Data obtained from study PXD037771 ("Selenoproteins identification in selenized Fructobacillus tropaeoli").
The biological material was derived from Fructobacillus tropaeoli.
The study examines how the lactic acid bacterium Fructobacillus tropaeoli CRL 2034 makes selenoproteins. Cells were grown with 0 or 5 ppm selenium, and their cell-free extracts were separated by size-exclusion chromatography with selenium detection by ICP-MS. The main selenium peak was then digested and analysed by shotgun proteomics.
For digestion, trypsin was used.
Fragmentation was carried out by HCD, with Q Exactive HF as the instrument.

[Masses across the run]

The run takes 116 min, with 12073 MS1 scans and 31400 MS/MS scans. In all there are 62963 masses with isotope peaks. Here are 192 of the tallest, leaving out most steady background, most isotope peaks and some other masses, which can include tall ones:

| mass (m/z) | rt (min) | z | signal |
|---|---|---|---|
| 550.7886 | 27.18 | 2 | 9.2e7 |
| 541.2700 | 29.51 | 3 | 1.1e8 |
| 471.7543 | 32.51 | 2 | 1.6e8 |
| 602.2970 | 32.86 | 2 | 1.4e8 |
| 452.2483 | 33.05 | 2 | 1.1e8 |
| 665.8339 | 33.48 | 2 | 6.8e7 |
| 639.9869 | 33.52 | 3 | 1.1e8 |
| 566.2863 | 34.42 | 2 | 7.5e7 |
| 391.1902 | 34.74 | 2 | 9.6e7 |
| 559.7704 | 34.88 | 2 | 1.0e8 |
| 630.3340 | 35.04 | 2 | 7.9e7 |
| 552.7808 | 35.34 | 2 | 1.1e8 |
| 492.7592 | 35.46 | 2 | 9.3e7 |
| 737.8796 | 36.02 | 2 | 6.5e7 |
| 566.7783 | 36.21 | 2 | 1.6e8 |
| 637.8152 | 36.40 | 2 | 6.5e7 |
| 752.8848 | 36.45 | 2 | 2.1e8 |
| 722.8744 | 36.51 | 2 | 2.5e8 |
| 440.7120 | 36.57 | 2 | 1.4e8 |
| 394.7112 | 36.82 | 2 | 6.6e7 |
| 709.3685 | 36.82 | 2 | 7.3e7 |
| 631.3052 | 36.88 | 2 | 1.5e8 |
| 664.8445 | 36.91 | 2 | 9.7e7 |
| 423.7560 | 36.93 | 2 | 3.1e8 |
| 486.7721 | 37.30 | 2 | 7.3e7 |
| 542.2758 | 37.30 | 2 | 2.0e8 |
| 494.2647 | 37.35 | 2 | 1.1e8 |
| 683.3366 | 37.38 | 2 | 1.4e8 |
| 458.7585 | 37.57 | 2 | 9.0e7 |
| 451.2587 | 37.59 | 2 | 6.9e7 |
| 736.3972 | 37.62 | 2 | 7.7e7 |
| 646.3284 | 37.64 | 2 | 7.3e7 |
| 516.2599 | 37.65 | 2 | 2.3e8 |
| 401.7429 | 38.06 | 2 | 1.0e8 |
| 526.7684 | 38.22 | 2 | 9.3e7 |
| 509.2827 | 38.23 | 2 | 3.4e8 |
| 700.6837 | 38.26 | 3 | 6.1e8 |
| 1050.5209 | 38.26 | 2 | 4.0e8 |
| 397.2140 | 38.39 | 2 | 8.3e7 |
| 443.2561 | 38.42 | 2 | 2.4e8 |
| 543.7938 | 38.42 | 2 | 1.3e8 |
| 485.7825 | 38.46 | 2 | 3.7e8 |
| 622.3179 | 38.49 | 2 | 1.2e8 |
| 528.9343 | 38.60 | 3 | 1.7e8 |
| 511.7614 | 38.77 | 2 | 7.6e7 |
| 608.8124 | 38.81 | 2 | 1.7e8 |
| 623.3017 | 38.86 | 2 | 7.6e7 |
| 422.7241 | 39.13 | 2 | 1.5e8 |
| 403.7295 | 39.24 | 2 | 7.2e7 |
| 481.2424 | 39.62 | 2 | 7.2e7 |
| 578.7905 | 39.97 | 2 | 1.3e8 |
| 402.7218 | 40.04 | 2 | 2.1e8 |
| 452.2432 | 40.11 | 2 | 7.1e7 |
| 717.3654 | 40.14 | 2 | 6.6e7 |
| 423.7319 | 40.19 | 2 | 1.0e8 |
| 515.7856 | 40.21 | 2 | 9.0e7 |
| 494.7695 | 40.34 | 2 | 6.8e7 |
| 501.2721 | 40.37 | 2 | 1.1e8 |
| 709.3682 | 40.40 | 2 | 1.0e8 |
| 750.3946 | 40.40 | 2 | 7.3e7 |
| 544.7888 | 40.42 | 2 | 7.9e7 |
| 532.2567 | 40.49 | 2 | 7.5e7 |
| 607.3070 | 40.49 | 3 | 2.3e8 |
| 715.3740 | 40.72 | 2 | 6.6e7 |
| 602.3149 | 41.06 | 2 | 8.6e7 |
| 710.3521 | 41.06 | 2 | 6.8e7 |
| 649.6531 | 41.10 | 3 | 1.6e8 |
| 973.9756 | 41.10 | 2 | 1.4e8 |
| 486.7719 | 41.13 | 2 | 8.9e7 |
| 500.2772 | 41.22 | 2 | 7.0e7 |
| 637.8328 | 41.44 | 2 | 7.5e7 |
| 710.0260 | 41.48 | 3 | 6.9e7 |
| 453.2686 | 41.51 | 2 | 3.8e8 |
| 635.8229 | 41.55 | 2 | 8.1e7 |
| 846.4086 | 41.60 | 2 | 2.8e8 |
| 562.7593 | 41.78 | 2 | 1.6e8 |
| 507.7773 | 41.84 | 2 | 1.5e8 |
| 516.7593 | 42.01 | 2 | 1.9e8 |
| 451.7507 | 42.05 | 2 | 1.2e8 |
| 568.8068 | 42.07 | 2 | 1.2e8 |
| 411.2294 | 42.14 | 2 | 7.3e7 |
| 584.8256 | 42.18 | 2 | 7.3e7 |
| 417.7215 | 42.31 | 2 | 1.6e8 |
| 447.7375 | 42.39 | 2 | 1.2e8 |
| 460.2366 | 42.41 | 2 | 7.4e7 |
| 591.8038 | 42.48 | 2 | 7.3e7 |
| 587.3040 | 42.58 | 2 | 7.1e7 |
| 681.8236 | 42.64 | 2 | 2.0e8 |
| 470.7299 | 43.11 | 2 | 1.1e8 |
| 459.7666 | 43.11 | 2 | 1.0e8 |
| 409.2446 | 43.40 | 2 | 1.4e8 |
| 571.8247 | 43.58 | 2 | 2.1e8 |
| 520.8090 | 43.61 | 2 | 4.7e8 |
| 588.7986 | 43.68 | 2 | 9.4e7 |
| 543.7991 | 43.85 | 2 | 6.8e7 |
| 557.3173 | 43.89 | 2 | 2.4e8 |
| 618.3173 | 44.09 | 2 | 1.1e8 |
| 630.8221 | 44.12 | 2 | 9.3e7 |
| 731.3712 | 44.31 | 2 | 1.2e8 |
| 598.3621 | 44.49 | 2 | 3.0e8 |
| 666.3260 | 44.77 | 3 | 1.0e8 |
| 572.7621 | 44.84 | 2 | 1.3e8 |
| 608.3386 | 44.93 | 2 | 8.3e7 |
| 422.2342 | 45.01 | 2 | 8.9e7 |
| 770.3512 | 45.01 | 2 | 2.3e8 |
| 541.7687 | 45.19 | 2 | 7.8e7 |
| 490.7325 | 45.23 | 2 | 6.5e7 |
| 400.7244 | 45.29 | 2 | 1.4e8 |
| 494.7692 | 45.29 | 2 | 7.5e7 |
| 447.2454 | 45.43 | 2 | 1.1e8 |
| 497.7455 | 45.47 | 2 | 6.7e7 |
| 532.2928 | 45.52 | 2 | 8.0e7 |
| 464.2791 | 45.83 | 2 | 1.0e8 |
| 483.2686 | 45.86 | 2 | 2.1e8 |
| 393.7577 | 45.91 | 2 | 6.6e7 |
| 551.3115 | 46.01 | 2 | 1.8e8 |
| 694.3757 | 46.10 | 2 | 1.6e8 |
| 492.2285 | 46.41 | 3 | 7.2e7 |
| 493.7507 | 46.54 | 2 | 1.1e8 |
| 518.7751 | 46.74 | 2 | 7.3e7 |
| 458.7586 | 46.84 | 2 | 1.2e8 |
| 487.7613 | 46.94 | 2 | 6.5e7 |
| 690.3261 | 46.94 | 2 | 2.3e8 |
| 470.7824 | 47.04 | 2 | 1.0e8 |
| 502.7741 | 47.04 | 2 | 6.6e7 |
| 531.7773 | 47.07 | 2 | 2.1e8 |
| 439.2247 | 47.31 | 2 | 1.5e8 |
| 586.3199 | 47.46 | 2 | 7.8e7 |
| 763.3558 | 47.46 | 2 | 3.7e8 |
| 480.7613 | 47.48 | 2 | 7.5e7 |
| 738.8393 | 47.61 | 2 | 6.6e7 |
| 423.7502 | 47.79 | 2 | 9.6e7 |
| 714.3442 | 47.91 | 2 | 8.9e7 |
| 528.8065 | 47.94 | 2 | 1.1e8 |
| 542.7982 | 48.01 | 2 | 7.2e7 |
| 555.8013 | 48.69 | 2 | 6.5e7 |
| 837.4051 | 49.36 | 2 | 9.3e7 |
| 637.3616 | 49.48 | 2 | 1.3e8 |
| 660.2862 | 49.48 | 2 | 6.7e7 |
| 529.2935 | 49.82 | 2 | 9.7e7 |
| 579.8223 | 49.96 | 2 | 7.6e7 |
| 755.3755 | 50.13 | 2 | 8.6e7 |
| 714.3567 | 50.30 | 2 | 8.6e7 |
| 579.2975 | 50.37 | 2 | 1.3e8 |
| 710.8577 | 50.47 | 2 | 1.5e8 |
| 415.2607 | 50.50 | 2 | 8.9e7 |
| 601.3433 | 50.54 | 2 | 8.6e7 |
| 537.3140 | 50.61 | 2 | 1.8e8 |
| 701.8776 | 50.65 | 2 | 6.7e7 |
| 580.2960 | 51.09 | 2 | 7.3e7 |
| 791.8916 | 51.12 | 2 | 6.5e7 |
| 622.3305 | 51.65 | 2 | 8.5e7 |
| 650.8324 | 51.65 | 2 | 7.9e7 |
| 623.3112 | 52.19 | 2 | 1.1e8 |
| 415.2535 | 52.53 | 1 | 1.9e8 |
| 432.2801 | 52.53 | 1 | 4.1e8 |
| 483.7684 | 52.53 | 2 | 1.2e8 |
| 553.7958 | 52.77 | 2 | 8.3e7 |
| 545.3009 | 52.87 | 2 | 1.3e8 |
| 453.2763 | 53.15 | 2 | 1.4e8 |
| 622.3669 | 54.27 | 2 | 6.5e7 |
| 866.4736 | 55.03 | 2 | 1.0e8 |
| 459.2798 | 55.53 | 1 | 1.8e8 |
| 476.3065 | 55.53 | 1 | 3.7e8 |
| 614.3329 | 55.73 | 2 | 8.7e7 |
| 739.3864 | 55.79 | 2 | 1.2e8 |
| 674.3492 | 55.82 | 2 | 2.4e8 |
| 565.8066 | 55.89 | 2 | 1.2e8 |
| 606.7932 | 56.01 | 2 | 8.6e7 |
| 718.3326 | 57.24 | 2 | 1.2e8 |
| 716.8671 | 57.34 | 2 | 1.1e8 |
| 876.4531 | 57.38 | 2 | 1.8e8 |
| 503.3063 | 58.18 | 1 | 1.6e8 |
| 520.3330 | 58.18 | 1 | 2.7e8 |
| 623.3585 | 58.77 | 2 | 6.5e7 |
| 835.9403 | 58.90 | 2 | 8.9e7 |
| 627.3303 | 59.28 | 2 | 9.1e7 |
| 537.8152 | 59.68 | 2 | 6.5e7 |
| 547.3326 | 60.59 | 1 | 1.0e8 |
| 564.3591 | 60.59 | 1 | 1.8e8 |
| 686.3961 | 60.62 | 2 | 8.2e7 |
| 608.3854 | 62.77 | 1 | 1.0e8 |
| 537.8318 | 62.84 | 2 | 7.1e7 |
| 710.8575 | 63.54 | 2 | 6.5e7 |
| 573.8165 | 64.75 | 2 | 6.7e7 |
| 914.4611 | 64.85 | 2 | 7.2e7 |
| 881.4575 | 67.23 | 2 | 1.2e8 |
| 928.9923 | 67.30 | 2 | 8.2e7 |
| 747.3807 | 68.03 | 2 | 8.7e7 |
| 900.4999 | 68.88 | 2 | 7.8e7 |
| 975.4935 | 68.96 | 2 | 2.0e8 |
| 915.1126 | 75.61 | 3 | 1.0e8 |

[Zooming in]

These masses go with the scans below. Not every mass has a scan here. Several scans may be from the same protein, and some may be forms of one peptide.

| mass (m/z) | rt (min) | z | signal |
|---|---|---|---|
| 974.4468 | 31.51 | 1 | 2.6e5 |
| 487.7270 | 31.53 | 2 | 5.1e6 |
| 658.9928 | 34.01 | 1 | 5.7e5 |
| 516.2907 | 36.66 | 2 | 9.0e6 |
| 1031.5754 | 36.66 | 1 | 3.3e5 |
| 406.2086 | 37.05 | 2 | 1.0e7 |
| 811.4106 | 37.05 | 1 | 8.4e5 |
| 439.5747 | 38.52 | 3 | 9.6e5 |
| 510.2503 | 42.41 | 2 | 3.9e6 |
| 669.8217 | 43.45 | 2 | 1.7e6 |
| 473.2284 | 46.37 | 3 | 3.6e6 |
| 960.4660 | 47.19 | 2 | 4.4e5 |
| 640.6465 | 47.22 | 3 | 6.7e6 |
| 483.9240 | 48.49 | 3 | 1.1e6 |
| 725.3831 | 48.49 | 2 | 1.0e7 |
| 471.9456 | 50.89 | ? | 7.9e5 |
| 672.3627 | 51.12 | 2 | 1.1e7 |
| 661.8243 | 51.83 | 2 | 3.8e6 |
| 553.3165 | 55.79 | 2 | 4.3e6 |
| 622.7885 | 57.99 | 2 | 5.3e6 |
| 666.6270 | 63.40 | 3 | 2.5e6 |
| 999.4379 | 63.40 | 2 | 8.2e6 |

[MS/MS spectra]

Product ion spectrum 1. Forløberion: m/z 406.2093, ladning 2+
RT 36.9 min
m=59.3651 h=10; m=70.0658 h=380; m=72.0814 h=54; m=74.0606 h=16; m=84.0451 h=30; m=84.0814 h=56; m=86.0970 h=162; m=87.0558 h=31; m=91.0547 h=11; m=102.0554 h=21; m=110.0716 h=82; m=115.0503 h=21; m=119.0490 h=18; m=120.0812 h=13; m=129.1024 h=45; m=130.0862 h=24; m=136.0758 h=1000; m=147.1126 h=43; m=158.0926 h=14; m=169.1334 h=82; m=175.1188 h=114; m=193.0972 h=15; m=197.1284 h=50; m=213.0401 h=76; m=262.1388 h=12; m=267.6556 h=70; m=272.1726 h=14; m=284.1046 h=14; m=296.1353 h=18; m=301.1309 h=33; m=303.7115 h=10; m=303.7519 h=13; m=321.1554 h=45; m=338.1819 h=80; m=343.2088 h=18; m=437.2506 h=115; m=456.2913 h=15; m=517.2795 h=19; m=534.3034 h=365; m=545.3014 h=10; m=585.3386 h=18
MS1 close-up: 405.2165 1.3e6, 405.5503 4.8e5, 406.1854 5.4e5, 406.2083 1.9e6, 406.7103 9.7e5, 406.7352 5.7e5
Annotated peaks:
175.12: y1 +R
338.18: y2 +Y
437.25: y3 +V
534.30: y4 +P
267.66: y4^2
115.05: b2 +GG
158.09: y1-NH3
321.16: y2-NH3
517.28: y4-NH3
87.06: a2
169.13: PV-CO internal
197.13: PV internal
70.07: immonium P
72.08: immonium V
136.08: immonium Y
Proposed peptides:
  GGYPVYR: secure, 99%

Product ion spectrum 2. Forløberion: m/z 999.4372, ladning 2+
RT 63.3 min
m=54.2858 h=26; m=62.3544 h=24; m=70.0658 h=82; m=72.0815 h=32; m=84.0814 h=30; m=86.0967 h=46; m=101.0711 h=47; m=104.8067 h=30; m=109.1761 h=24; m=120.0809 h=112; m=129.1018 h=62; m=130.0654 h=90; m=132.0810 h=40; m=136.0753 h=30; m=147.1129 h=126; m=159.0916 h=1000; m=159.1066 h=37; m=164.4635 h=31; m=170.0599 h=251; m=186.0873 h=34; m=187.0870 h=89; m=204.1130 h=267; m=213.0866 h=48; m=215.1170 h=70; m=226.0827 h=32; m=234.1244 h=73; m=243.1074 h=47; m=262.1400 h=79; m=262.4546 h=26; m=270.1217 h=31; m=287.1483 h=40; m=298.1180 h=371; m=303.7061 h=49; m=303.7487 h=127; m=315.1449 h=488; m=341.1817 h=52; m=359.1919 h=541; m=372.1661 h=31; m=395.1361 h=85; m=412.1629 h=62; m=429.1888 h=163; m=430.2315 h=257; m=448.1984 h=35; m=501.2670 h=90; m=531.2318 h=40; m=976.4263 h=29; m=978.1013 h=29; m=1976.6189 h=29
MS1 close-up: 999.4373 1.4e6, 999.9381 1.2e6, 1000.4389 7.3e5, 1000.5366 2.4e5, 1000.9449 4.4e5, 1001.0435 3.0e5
Annotated peaks:
147.11: y1 +K
262.14: y2 +D
359.19: y3 +P
430.23: y4 +A
501.27: y5 +A
315.14: b2 +WQ
429.19: b3 +N
129.10: y1-H2O
341.18: y3-H2O
298.12: b2-NH3
412.16: b3-NH3
287.15: a2
213.09: PD internal
243.11: QN internal
448.20: NFW internal
70.07: immonium P
84.08: immonium K-NH3
101.07: immonium Q
120.08: immonium F
159.09: immonium W
Proposed peptides:
  WQNFWDEDQTFAAPDK: probable, 90%

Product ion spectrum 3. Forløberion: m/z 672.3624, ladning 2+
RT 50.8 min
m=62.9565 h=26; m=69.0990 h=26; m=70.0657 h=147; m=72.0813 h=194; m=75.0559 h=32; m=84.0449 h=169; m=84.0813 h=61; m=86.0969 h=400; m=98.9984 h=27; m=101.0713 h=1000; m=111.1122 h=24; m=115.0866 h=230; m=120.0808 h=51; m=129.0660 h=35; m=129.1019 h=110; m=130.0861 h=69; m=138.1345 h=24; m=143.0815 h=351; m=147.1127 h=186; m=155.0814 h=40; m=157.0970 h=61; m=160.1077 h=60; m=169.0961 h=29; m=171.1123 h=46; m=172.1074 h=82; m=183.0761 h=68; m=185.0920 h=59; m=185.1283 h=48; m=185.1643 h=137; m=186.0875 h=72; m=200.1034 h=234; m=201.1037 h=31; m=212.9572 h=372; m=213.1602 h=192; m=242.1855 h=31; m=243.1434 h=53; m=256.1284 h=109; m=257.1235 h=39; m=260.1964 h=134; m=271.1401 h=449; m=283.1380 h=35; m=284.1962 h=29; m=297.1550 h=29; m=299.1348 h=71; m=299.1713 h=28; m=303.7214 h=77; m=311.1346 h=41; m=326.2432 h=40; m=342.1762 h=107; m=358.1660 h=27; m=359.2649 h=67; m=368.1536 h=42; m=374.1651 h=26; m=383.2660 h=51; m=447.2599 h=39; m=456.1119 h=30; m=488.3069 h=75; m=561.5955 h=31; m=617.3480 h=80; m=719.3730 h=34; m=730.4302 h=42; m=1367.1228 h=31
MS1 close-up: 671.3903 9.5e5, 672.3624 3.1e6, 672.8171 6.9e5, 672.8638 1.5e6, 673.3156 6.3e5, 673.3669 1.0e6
Annotated peaks:
147.11: y1 +K
260.20: y2 +L
359.26: y3 +V
488.31: y4 +E
617.35: y5 +E
730.43: y6 +L
143.08: b2 +AA
271.14: b3 +Q
342.18: b4 +A
129.10: y1-H2O
130.09: y1-NH3
242.19: y2-H2O
115.09: a2
243.14: a3
257.12: QAG internal
72.08: immonium V
84.04: immonium E-H2O
84.08: immonium K-NH3
86.10: immonium L/I
101.07: immonium Q
Proposed peptides:
  AAQAGQSLEEVLK: secure, 99%

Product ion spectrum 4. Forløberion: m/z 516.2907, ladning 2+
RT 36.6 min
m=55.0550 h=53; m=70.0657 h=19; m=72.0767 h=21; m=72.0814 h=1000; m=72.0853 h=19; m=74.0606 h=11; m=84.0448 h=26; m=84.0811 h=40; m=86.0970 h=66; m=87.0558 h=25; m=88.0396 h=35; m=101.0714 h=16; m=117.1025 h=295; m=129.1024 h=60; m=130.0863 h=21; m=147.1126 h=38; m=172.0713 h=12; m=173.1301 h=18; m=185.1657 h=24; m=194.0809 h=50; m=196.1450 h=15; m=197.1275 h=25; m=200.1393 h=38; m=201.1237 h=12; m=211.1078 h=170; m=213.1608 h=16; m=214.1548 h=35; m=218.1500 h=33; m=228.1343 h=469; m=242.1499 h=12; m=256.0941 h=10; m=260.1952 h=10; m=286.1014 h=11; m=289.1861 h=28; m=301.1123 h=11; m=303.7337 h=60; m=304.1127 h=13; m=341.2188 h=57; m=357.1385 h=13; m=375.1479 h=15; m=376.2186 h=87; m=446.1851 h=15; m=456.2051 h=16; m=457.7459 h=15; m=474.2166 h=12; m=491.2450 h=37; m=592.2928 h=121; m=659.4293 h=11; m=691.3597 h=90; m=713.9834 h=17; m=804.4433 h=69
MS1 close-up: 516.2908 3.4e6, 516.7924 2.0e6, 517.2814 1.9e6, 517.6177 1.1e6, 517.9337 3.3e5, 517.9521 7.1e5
Annotated peaks:
147.11: y1 +K
218.15: y2 +A
289.19: y3 +A
376.22: y4 +S
491.25: y5 +D
592.29: y6 +T
691.36: y7 +V
804.44: y8 +I
228.13: b2 +VQ
341.22: b3 +I
129.10: y1-H2O
130.09: y1-NH3
201.12: y2-NH3
474.22: y5-NH3
457.75: y9-H2O^2
211.11: b2-NH3
200.14: a2
185.17: IV-CO internal
213.16: IV internal
214.15: QI-CO internal
242.15: QI internal
286.10: TDS-H2O internal
304.11: TDS internal
375.15: TDSA internal
72.08: immonium V
74.06: immonium T
84.04: immonium Q-NH3
84.08: immonium K-NH3
86.10: immonium L/I
88.04: immonium D
101.07: immonium Q
Proposed peptides:
  VQIVTDSAAK: secure, 99%

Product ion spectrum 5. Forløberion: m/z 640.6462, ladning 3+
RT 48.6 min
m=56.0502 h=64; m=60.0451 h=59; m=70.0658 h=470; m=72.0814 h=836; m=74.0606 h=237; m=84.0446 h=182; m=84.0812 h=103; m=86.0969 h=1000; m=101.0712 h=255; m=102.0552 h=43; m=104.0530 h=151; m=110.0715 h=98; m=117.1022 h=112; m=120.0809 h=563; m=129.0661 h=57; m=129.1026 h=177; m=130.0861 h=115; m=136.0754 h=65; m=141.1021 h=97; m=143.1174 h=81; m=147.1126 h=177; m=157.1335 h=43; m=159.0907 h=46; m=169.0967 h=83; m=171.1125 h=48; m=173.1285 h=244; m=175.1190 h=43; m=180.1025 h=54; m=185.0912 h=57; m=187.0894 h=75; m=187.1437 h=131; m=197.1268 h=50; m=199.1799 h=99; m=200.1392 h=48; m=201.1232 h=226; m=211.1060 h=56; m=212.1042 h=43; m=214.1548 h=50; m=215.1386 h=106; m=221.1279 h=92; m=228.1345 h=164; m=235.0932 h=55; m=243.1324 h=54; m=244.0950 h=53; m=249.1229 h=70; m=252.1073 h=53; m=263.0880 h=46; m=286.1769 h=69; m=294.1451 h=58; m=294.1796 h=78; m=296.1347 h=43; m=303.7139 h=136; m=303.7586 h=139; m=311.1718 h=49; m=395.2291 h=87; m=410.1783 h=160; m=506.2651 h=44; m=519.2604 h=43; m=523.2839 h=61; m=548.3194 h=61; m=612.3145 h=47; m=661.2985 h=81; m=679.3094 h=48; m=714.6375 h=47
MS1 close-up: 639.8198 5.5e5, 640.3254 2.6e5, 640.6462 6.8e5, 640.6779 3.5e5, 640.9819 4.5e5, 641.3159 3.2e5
Annotated peaks:
147.11: y1 +K
74.06: y1^2
294.18: y2 +F
395.23: y3 +T
523.28: y4 +Q
296.13: b3 +TGH
410.18: b4 +N
679.31: b7 +PAT
129.10: y1-H2O
130.09: y1-NH3
506.27: y4-NH3
612.31: y10-H2O^2
661.30: b7-H2O
70.07: immonium P
84.04: immonium Q-NH3
84.08: immonium K-NH3
86.10: immonium L/I
101.07: immonium Q
110.07: immonium H
120.08: immonium F
Proposed peptides:
  TGHNPATFTDQNIQTFK: probable, 90%

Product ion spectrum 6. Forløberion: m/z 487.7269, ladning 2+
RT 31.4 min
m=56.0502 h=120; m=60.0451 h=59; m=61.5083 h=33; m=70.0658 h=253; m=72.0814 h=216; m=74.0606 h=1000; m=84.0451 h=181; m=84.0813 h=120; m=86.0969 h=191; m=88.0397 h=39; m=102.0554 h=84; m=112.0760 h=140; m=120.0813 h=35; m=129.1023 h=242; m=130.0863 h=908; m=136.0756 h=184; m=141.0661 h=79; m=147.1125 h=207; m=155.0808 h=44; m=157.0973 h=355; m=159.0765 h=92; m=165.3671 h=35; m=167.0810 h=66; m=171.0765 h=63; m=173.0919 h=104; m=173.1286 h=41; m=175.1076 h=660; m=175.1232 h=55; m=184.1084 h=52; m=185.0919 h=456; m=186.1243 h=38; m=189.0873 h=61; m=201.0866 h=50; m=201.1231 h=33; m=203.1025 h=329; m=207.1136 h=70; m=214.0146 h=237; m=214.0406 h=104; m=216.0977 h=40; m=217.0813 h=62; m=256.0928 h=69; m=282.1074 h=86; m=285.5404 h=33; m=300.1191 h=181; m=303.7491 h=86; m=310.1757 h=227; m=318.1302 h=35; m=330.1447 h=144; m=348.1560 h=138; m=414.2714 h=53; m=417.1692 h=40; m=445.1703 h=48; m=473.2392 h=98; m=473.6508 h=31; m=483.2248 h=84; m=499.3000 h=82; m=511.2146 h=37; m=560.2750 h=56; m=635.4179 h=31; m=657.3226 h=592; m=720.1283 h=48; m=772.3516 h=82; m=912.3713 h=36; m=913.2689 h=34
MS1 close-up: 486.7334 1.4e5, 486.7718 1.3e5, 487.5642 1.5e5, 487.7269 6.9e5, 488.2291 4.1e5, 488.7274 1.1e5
Annotated peaks:
147.11: y1 +K
310.18: y2 +Y
473.24: y3 +Y
560.28: y4 +S
657.32: y5 +P
772.35: y6 +D
203.10: b2 +TT
318.13: b3 +D
129.10: y1-H2O
130.09: y1-NH3
185.09: b2-H2O
300.12: b3-H2O
74.06: a1
175.11: a2
189.09: TD-CO internal
217.08: TD internal
330.14: PSY-H2O internal
348.16: PSY internal
511.21: PSYY internal
60.05: immonium S
70.07: immonium P
84.08: immonium K-NH3
88.04: immonium D
136.08: immonium Y
Proposed peptides:
  TTDPSYYK: secure, 99%

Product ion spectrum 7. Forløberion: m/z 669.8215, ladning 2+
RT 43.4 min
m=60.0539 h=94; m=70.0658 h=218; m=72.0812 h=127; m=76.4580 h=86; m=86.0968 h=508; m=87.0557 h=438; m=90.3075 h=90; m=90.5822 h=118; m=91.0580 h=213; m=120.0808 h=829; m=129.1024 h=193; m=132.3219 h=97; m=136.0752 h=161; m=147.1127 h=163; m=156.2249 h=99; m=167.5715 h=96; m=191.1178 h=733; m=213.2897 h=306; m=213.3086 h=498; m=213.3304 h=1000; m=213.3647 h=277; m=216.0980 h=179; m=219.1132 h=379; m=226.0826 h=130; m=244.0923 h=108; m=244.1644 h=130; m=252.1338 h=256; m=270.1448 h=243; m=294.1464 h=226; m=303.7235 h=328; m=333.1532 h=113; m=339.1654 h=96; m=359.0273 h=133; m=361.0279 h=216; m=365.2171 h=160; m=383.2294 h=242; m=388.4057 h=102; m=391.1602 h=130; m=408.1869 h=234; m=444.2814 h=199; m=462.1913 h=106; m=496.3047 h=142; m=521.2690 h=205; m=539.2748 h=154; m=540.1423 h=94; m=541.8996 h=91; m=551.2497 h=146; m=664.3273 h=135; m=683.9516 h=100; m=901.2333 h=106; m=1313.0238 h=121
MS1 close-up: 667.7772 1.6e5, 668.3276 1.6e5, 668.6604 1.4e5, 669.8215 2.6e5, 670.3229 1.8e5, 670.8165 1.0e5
Annotated peaks:
147.11: y1 +K
294.15: y2 +M(ox)
551.25: y4 +EQ
664.33: y5 +I
219.11: b2 +AF
333.15: b3 +N
462.19: b4 +E
129.10: y1-H2O
191.12: a2
391.16: FNE internal
72.08: immonium V
86.10: immonium L/I
87.06: immonium N
120.08: immonium F
Proposed peptides:
  AFNENVIEQM(ox)K: secure, 99%

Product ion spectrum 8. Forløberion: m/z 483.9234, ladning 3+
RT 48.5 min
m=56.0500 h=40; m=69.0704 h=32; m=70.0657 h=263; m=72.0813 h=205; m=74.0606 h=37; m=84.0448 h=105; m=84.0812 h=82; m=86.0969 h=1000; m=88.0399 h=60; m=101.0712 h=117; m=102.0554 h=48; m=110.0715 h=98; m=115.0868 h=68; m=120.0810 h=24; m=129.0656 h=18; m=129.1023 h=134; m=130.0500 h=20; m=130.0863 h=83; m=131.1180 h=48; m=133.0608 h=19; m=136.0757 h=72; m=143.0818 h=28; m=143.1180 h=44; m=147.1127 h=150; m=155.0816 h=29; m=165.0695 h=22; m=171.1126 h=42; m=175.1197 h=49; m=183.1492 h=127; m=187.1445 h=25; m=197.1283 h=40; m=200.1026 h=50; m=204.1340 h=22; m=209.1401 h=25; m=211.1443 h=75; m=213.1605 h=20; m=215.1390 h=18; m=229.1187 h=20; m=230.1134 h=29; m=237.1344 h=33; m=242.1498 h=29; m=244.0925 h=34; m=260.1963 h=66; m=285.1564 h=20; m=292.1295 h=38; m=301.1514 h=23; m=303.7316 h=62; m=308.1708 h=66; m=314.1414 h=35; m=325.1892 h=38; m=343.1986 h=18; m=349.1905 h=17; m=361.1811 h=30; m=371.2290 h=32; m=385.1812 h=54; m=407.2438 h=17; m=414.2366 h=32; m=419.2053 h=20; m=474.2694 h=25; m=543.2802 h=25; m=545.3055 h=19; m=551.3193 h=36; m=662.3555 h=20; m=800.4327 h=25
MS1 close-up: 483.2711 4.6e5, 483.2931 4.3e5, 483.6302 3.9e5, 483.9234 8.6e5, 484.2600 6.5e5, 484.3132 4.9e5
Annotated peaks:
147.11: y1 +K
74.06: y1^2
260.20: y2 +I
551.32: y4 +YQ
215.14: b2 +LT
343.20: b3 +Q
414.24: b4 +A
543.28: b5 +E
129.10: y1-H2O
130.09: y1-NH3
371.23: y3-NH3
662.36: y5-NH3
197.13: b2-H2O
325.19: b3-H2O
187.14: a2
200.10: QA internal
229.12: ID internal
230.11: TQ internal
242.15: QI internal
244.09: DQ internal
292.13: QY internal
301.15: TQA internal
84.04: immonium E-H2O
84.08: immonium K-NH3
86.10: immonium L/I
88.04: immonium D
101.07: immonium Q
102.06: immonium E
136.08: immonium Y
Proposed peptides:
  LTQAEIDQYQIK: secure, 99%

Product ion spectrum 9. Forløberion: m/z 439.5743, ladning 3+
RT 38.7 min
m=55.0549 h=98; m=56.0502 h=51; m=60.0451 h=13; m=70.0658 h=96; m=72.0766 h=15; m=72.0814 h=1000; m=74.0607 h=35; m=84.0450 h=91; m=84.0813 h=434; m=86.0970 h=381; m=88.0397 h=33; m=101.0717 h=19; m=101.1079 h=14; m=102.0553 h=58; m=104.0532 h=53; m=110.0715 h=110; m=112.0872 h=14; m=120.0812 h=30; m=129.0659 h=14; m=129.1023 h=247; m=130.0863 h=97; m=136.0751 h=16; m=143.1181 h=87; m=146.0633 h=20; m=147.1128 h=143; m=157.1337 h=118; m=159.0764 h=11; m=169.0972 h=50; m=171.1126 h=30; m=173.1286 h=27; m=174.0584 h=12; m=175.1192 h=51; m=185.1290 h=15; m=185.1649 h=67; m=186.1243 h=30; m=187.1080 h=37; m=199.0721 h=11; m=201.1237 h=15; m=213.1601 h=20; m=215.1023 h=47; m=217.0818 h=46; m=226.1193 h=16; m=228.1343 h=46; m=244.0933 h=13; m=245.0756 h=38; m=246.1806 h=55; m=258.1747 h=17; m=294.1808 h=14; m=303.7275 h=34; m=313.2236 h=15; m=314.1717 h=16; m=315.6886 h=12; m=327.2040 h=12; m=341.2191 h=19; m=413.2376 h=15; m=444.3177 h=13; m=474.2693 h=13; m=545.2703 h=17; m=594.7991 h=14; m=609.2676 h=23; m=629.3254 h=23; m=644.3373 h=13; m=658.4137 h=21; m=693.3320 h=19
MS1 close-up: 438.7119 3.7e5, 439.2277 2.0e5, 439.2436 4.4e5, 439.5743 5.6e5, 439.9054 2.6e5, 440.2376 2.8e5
Annotated peaks:
147.11: y1 +K
74.06: y1^2
246.18: y2 +V
173.13: y3^2 +V
444.32: y4 +V
658.41: y6 +VD
215.10: b2 +VD
129.10: y1-H2O
130.09: y1-NH3
187.11: a2
314.17: VDV internal
413.24: VDVV internal
72.08: immonium V
84.05: immonium E-H2O
84.08: immonium K-NH3
88.04: immonium D
101.11: immonium K
102.06: immonium E
Proposed peptides:
  VDEEGKVDVVVK selected as M+1: favoured, 65%

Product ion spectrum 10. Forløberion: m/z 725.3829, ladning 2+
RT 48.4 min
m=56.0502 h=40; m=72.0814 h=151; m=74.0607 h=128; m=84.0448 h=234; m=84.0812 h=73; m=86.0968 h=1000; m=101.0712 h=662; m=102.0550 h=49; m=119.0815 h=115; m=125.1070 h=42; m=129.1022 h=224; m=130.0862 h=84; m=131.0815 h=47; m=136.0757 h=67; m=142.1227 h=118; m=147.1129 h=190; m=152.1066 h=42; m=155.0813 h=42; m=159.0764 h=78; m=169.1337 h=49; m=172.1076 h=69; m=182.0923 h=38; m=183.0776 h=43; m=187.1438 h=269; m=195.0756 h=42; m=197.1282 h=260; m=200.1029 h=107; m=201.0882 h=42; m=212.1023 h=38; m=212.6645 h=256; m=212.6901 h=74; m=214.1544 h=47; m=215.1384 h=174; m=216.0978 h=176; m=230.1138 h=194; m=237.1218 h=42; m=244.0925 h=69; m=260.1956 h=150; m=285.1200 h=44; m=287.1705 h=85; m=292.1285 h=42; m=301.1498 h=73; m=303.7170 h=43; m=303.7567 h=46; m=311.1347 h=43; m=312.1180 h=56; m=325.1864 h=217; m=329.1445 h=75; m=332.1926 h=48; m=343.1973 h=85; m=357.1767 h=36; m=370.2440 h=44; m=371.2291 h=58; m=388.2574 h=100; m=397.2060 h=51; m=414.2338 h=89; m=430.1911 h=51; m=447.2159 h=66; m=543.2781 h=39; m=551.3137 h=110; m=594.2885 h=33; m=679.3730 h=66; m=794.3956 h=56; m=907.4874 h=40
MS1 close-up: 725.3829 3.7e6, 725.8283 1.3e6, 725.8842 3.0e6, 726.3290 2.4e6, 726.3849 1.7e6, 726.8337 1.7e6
Same neutral mass as scan 8, in a different charge state and at about the same time. Shared peaks include scan 8's b2, b3, b4, b5, y1, y2 and y4.
Annotated peaks:
147.11: y1 +K
260.20: y2 +I
388.26: y3 +Q
551.31: y4 +Y
679.37: y5 +Q
794.40: y6 +D
907.49: y7 +I
215.14: b2 +LT
343.20: b3 +Q
414.23: b4 +A
543.28: b5 +E
129.10: y1-H2O
130.09: y1-NH3
370.24: y3-H2O
371.23: y3-NH3
197.13: b2-H2O
325.19: b3-H2O
397.21: b4-NH3
187.14: a2
172.11: QA-CO internal
183.08: AE-H2O internal
200.10: QA internal
201.09: AE internal
212.10: TQ-H2O internal
216.10: DQ-CO internal
230.11: TQ internal
244.09: DQ internal
292.13: QY internal
301.15: TQA internal
311.13: QAE-H2O internal
329.14: QAE internal
357.18: IDQ internal
430.19: TQAE internal
74.06: immonium T
84.04: immonium E-H2O
84.08: immonium K-NH3
86.10: immonium L/I
101.07: immonium Q
102.06: immonium E
136.08: immonium Y
Proposed peptides:
  LTQAEIDQYQIK: secure, 99%

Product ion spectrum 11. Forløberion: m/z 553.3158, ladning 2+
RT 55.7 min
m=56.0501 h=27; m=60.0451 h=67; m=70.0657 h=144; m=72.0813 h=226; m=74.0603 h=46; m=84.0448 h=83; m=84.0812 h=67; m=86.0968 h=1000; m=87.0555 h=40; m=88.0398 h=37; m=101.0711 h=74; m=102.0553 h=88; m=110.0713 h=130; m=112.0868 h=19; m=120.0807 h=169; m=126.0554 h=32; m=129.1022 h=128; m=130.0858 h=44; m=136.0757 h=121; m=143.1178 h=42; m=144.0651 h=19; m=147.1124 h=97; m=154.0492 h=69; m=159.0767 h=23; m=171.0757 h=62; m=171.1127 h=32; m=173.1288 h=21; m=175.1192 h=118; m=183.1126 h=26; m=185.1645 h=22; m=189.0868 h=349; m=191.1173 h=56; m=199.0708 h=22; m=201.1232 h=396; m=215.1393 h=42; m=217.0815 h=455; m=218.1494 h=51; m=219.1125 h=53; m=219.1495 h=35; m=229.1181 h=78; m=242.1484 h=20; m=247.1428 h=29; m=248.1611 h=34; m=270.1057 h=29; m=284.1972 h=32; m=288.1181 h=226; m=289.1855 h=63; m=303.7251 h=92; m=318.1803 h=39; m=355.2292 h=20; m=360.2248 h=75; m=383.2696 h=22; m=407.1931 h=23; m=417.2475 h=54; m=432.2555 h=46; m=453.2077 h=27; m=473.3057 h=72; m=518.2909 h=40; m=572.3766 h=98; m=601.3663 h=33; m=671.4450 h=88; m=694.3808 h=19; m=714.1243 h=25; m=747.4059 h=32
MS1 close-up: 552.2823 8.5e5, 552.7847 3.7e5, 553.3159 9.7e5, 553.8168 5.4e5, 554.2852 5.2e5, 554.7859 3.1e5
Annotated peaks:
147.11: y1 +K
218.15: y2 +A
289.19: y3 +A
360.22: y4 +A
473.31: y5 +L
572.38: y6 +V
671.45: y7 +V
217.08: b2 +SE
288.12: b3 +A
129.10: y1-H2O
130.09: y1-NH3
201.12: y2-NH3
199.07: b2-H2O
270.11: b3-H2O
60.05: a1
189.09: a2
191.12: AF-CO internal
219.11: AF internal
219.15: FV-CO internal
247.14: FV internal
284.20: VLA internal
318.18: AFV internal
417.25: AFVV internal
72.08: immonium V
84.04: immonium E-H2O
84.08: immonium K-NH3
86.10: immonium L/I
102.06: immonium E
120.08: immonium F
Proposed peptides:
  SEAFVVLAAAK: secure, 99%

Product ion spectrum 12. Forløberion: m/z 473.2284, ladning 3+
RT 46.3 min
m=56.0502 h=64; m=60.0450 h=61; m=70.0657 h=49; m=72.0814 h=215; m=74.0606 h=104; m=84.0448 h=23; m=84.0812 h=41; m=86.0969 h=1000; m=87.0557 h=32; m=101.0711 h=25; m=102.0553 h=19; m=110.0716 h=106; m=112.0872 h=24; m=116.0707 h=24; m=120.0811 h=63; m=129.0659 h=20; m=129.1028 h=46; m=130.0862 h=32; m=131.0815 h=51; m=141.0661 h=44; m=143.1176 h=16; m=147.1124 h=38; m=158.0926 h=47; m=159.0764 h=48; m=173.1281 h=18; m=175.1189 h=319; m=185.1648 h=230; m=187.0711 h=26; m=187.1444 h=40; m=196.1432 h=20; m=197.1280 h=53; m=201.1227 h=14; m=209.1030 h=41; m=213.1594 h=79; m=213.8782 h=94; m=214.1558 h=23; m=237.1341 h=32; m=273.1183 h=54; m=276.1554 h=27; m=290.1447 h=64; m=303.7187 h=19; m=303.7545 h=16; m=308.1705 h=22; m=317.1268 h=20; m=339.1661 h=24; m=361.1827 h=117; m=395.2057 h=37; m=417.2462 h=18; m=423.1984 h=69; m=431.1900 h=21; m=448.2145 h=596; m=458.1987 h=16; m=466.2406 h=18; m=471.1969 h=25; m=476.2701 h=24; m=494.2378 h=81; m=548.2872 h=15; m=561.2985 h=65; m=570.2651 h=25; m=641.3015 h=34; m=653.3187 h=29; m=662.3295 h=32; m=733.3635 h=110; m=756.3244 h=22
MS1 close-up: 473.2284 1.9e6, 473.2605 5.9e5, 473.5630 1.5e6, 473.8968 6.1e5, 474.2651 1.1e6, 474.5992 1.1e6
Annotated peaks:
175.12: y1 +R
290.14: y2 +D
361.18: y3 +A
448.21: y4 +S
561.30: y5 +L
187.07: b2 +AD
423.20: b4 +VH
494.24: b5 +A
641.30: b6 +F
756.32: b7 +D
158.09: y1-NH3
273.12: y2-NH3
431.19: y4-NH3
159.08: a2
395.21: a4
466.24: a5
173.13: LS-CO internal
201.12: LS internal
209.10: HA internal
237.13: VH internal
308.17: VHA internal
471.20: HAFD internal
60.05: immonium S
72.08: immonium V
74.06: immonium T
86.10: immonium L/I
110.07: immonium H
112.09: immonium R-NH3
120.08: immonium F
Proposed peptides:
  ADVHAFDTLSADR: secure, 99%
Likely also present: LVANMIER (2+), giving b2 213.16, y3 417.25, y4 548.29, y5 662.33, y6 733.36

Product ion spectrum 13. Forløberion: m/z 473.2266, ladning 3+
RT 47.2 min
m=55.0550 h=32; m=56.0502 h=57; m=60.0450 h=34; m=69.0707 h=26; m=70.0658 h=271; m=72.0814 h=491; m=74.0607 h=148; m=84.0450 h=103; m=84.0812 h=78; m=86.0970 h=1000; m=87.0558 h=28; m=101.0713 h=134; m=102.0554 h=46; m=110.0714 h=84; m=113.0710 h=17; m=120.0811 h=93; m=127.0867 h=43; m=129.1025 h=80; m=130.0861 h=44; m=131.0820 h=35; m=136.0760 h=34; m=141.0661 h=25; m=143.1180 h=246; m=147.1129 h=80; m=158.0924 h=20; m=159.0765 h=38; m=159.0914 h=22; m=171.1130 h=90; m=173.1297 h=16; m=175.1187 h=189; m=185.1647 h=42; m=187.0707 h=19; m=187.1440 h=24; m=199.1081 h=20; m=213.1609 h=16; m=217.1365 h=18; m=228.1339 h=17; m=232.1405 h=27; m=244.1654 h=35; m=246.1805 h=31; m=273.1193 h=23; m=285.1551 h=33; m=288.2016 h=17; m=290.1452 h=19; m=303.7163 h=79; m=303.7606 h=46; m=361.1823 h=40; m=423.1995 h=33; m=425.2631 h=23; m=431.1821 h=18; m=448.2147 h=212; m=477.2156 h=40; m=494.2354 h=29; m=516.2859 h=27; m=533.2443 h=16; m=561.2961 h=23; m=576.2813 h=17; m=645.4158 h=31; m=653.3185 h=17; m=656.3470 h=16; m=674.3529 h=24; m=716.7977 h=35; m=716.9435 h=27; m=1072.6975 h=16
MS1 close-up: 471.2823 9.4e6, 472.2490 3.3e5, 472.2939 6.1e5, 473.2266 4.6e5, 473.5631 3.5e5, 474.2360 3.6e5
The same precursor as scan 12. The peaks in common include that scan's b2, b4, b5, y1, y2, y3, y4 and y5.
Annotated peaks:
175.12: y1 +R
290.15: y2 +D
361.18: y3 +A
448.21: y4 +S
561.30: y5 +L
187.07: b2 +AD
423.20: b4 +VH
494.24: b5 +A
158.09: y1-NH3
273.12: y2-NH3
159.08: a2
60.05: immonium S
72.08: immonium V
74.06: immonium T
86.10: immonium L/I
110.07: immonium H
120.08: immonium F
Proposed peptides:
  ADVHAFDTLSADR: secure, 99%

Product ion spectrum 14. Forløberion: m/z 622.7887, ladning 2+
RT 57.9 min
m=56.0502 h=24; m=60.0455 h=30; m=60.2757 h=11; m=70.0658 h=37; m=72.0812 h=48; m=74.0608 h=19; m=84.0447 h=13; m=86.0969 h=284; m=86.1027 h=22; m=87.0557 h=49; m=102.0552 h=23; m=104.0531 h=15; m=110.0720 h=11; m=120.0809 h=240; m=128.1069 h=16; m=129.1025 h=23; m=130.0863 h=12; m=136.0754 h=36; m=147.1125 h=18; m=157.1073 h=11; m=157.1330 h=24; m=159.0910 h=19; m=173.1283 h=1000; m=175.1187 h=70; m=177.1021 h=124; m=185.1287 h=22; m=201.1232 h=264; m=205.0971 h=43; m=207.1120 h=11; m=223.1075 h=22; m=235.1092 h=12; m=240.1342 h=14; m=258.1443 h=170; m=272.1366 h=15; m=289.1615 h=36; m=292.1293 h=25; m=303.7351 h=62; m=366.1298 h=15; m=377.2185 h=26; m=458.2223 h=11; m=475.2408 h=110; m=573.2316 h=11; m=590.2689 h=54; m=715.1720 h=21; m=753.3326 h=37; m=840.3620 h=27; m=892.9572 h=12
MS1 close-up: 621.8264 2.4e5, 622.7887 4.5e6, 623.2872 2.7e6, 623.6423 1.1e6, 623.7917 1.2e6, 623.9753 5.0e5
Annotated peaks:
175.12: y1 +R
289.16: y2 +N
475.24: y3 +W
590.27: y4 +D
753.33: y5 +Y
840.36: y6 +S
201.12: b2 +SL
258.14: b3 +G
157.11: y1-H2O
272.14: y2-NH3
240.13: b3-H2O
60.05: a1
173.13: a2
177.10: GF-CO internal
205.10: GF internal
207.11: FS-CO internal
235.11: FS internal
292.13: GFS internal
366.13: SYD internal
86.10: immonium L/I
87.06: immonium N
120.08: immonium F
136.08: immonium Y
159.09: immonium W
Proposed peptides:
  SLGFSYDWNR: secure, 99%

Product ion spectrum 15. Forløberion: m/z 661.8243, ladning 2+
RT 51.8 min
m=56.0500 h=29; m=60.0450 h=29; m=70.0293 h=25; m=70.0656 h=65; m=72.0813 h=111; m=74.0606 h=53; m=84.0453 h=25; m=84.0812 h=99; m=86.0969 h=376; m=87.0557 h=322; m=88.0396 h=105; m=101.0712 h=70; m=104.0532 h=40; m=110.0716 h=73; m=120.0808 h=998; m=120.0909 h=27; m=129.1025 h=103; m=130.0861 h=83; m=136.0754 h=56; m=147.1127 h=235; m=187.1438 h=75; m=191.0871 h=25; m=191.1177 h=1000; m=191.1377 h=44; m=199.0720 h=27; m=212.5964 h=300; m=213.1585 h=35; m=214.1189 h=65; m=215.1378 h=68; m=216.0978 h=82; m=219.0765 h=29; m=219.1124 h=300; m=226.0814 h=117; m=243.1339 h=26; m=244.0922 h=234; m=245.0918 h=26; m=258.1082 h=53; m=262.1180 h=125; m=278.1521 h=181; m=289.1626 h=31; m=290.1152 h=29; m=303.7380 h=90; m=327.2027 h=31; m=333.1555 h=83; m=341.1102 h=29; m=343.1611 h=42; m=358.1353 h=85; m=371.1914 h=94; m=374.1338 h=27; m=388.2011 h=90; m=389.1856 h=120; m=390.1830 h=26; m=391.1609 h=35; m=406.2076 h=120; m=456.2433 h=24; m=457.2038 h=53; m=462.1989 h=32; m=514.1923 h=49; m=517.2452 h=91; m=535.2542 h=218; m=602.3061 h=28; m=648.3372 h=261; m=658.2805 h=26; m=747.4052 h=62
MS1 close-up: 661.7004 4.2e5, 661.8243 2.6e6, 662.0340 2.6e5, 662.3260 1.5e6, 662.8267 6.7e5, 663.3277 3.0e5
Against scan 7, the neutral mass is about 15.99 Da lighter. Shared peaks include scan 7's b2, b3, b4 and y1. Moved by the same mass: scan 7's y2 to 278.15, y4 to 535.25, y5 to 648.34.
Annotated peaks:
147.11: y1 +K
278.15: y2 +M
406.21: y3 +Q
535.25: y4 +E
648.34: y5 +I
747.41: y6 +V
219.11: b2 +AF
333.16: b3 +N
462.20: b4 +E
129.10: y1-H2O
130.09: y1-NH3
388.20: y3-H2O
389.19: y3-NH3
517.25: y4-H2O
658.28: b6-NH3
191.12: a2
213.16: VI internal
214.12: NV internal
215.14: IE-CO internal
216.10: NE-CO internal
226.08: NE-H2O internal
243.13: IE internal
244.09: NE internal
258.11: EQ internal
262.12: FN internal
327.20: NVI internal
343.16: ENV internal
358.14: NEN internal
371.19: IEQ internal
391.16: FNE internal
456.24: ENVI internal
457.20: NENV internal
72.08: immonium V
84.05: immonium E-H2O
84.08: immonium K-NH3
86.10: immonium L/I
87.06: immonium N
101.07: immonium Q
104.05: immonium M
120.08: immonium F
Proposed peptides:
  AFNENVIEQMK: secure, 99%

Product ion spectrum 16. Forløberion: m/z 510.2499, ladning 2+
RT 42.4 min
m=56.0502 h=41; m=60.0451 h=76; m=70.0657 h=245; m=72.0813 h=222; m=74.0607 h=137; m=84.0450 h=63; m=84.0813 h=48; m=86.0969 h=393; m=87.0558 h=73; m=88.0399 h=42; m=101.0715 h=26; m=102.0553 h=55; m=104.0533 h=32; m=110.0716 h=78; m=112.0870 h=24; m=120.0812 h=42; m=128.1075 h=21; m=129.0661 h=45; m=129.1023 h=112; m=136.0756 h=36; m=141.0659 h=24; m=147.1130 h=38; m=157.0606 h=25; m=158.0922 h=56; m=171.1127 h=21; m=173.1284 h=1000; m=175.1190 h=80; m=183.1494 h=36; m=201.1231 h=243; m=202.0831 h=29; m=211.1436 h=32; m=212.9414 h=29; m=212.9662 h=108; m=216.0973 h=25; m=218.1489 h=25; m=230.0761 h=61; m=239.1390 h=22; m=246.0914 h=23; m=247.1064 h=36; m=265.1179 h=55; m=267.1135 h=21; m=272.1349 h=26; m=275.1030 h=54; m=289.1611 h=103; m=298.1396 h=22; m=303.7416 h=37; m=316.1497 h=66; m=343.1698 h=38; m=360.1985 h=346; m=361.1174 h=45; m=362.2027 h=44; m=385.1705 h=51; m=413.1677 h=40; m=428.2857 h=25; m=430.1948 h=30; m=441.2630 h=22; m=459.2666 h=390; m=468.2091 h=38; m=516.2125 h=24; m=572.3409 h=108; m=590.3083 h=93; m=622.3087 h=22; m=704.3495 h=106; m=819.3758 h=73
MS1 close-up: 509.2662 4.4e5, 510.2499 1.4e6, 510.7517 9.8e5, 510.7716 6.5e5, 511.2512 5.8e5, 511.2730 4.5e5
Annotated peaks:
175.12: y1 +R
289.16: y3 +GG
360.20: y4 +A
459.27: y5 +V
590.31: y6 +M
704.35: y7 +N
819.38: y8 +D
201.12: b2 +SL
316.15: b3 +D
430.19: b4 +N
158.09: y1-NH3
272.13: y3-NH3
343.17: y4-NH3
298.14: b3-H2O
413.17: b4-NH3
60.05: a1
173.13: a2
101.07: AG-CO internal
129.07: AG internal
171.11: VA internal
202.08: DN-CO internal
230.08: DN internal
246.09: NM internal
361.12: DNM internal
72.08: immonium V
86.10: immonium L/I
87.06: immonium N
88.04: immonium D
104.05: immonium M
112.09: immonium R-NH3
Proposed peptides:
  SLDNMVAGGR: secure, 99%

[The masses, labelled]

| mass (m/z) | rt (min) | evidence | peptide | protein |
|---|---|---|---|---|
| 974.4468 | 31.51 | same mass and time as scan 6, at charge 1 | TTDPSYYK | leuS |
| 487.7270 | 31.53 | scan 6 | TTDPSYYK | leuS |
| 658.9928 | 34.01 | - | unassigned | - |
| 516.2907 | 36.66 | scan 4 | VQIVTDSAAK | DegV family protein (A0ABM9MSU8) |
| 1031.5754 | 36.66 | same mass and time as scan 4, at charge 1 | VQIVTDSAAK | DegV family protein (A0ABM9MSU8) |
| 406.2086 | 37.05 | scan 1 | GGYPVYR | leuS |
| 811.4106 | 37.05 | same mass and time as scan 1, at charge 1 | GGYPVYR | leuS |
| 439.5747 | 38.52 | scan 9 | VDEEGKVDVVVK selected as M+1 (uncertain) | DegV family protein (A0ABM9MSU8), if the peptide is right |
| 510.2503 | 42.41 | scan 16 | SLDNMVAGGR | DegV family protein (A0ABM9MSU8) |
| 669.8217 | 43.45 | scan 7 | AFNENVIEQM(ox)K | DegV family protein (A0ABM9MSU8) |
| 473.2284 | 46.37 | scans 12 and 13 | ADVHAFDTLSADR | DegV family protein (A0ABM9MSU8) |
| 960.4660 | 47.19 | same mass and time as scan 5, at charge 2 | TGHNPATFTDQNIQTFK | leuS |
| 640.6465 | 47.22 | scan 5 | TGHNPATFTDQNIQTFK | leuS |
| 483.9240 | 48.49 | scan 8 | LTQAEIDQYQIK | DegV family protein (A0ABM9MSU8) |
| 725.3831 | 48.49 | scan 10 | LTQAEIDQYQIK | DegV family protein (A0ABM9MSU8) |
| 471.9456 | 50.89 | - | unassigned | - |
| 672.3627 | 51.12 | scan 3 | AAQAGQSLEEVLK | DegV family protein (A0ABM9MSU8) |
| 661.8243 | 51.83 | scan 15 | AFNENVIEQMK | DegV family protein (A0ABM9MSU8) |
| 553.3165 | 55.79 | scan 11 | SEAFVVLAAAK | DegV family protein (A0ABM9MSU8) |
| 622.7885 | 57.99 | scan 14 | SLGFSYDWNR | leuS |
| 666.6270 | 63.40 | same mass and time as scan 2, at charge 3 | WQNFWDEDQTFAAPDK | leuS |
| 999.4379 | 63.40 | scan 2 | WQNFWDEDQTFAAPDK | leuS |

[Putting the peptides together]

- Scans 1, 2, 5, 6 and 14: 5 peptides of Leucine--tRNA ligase (leuS, A0ABN9YPF6). These scans cover residues 12-27, 92-108, 113-122, 126-133 and 181-187 of its 810 residues.
- Scans 3, 4, 7, 8, 10, 11, 12, 13, 15 and 16: 7 peptides of DegV family protein (R53137_KAKDMLNK_00652, A0ABM9MSU8). These scans cover residues 4-25, 111-147, 164-173 and 213-223 of its 283 residues. Scan 9 may belong here too.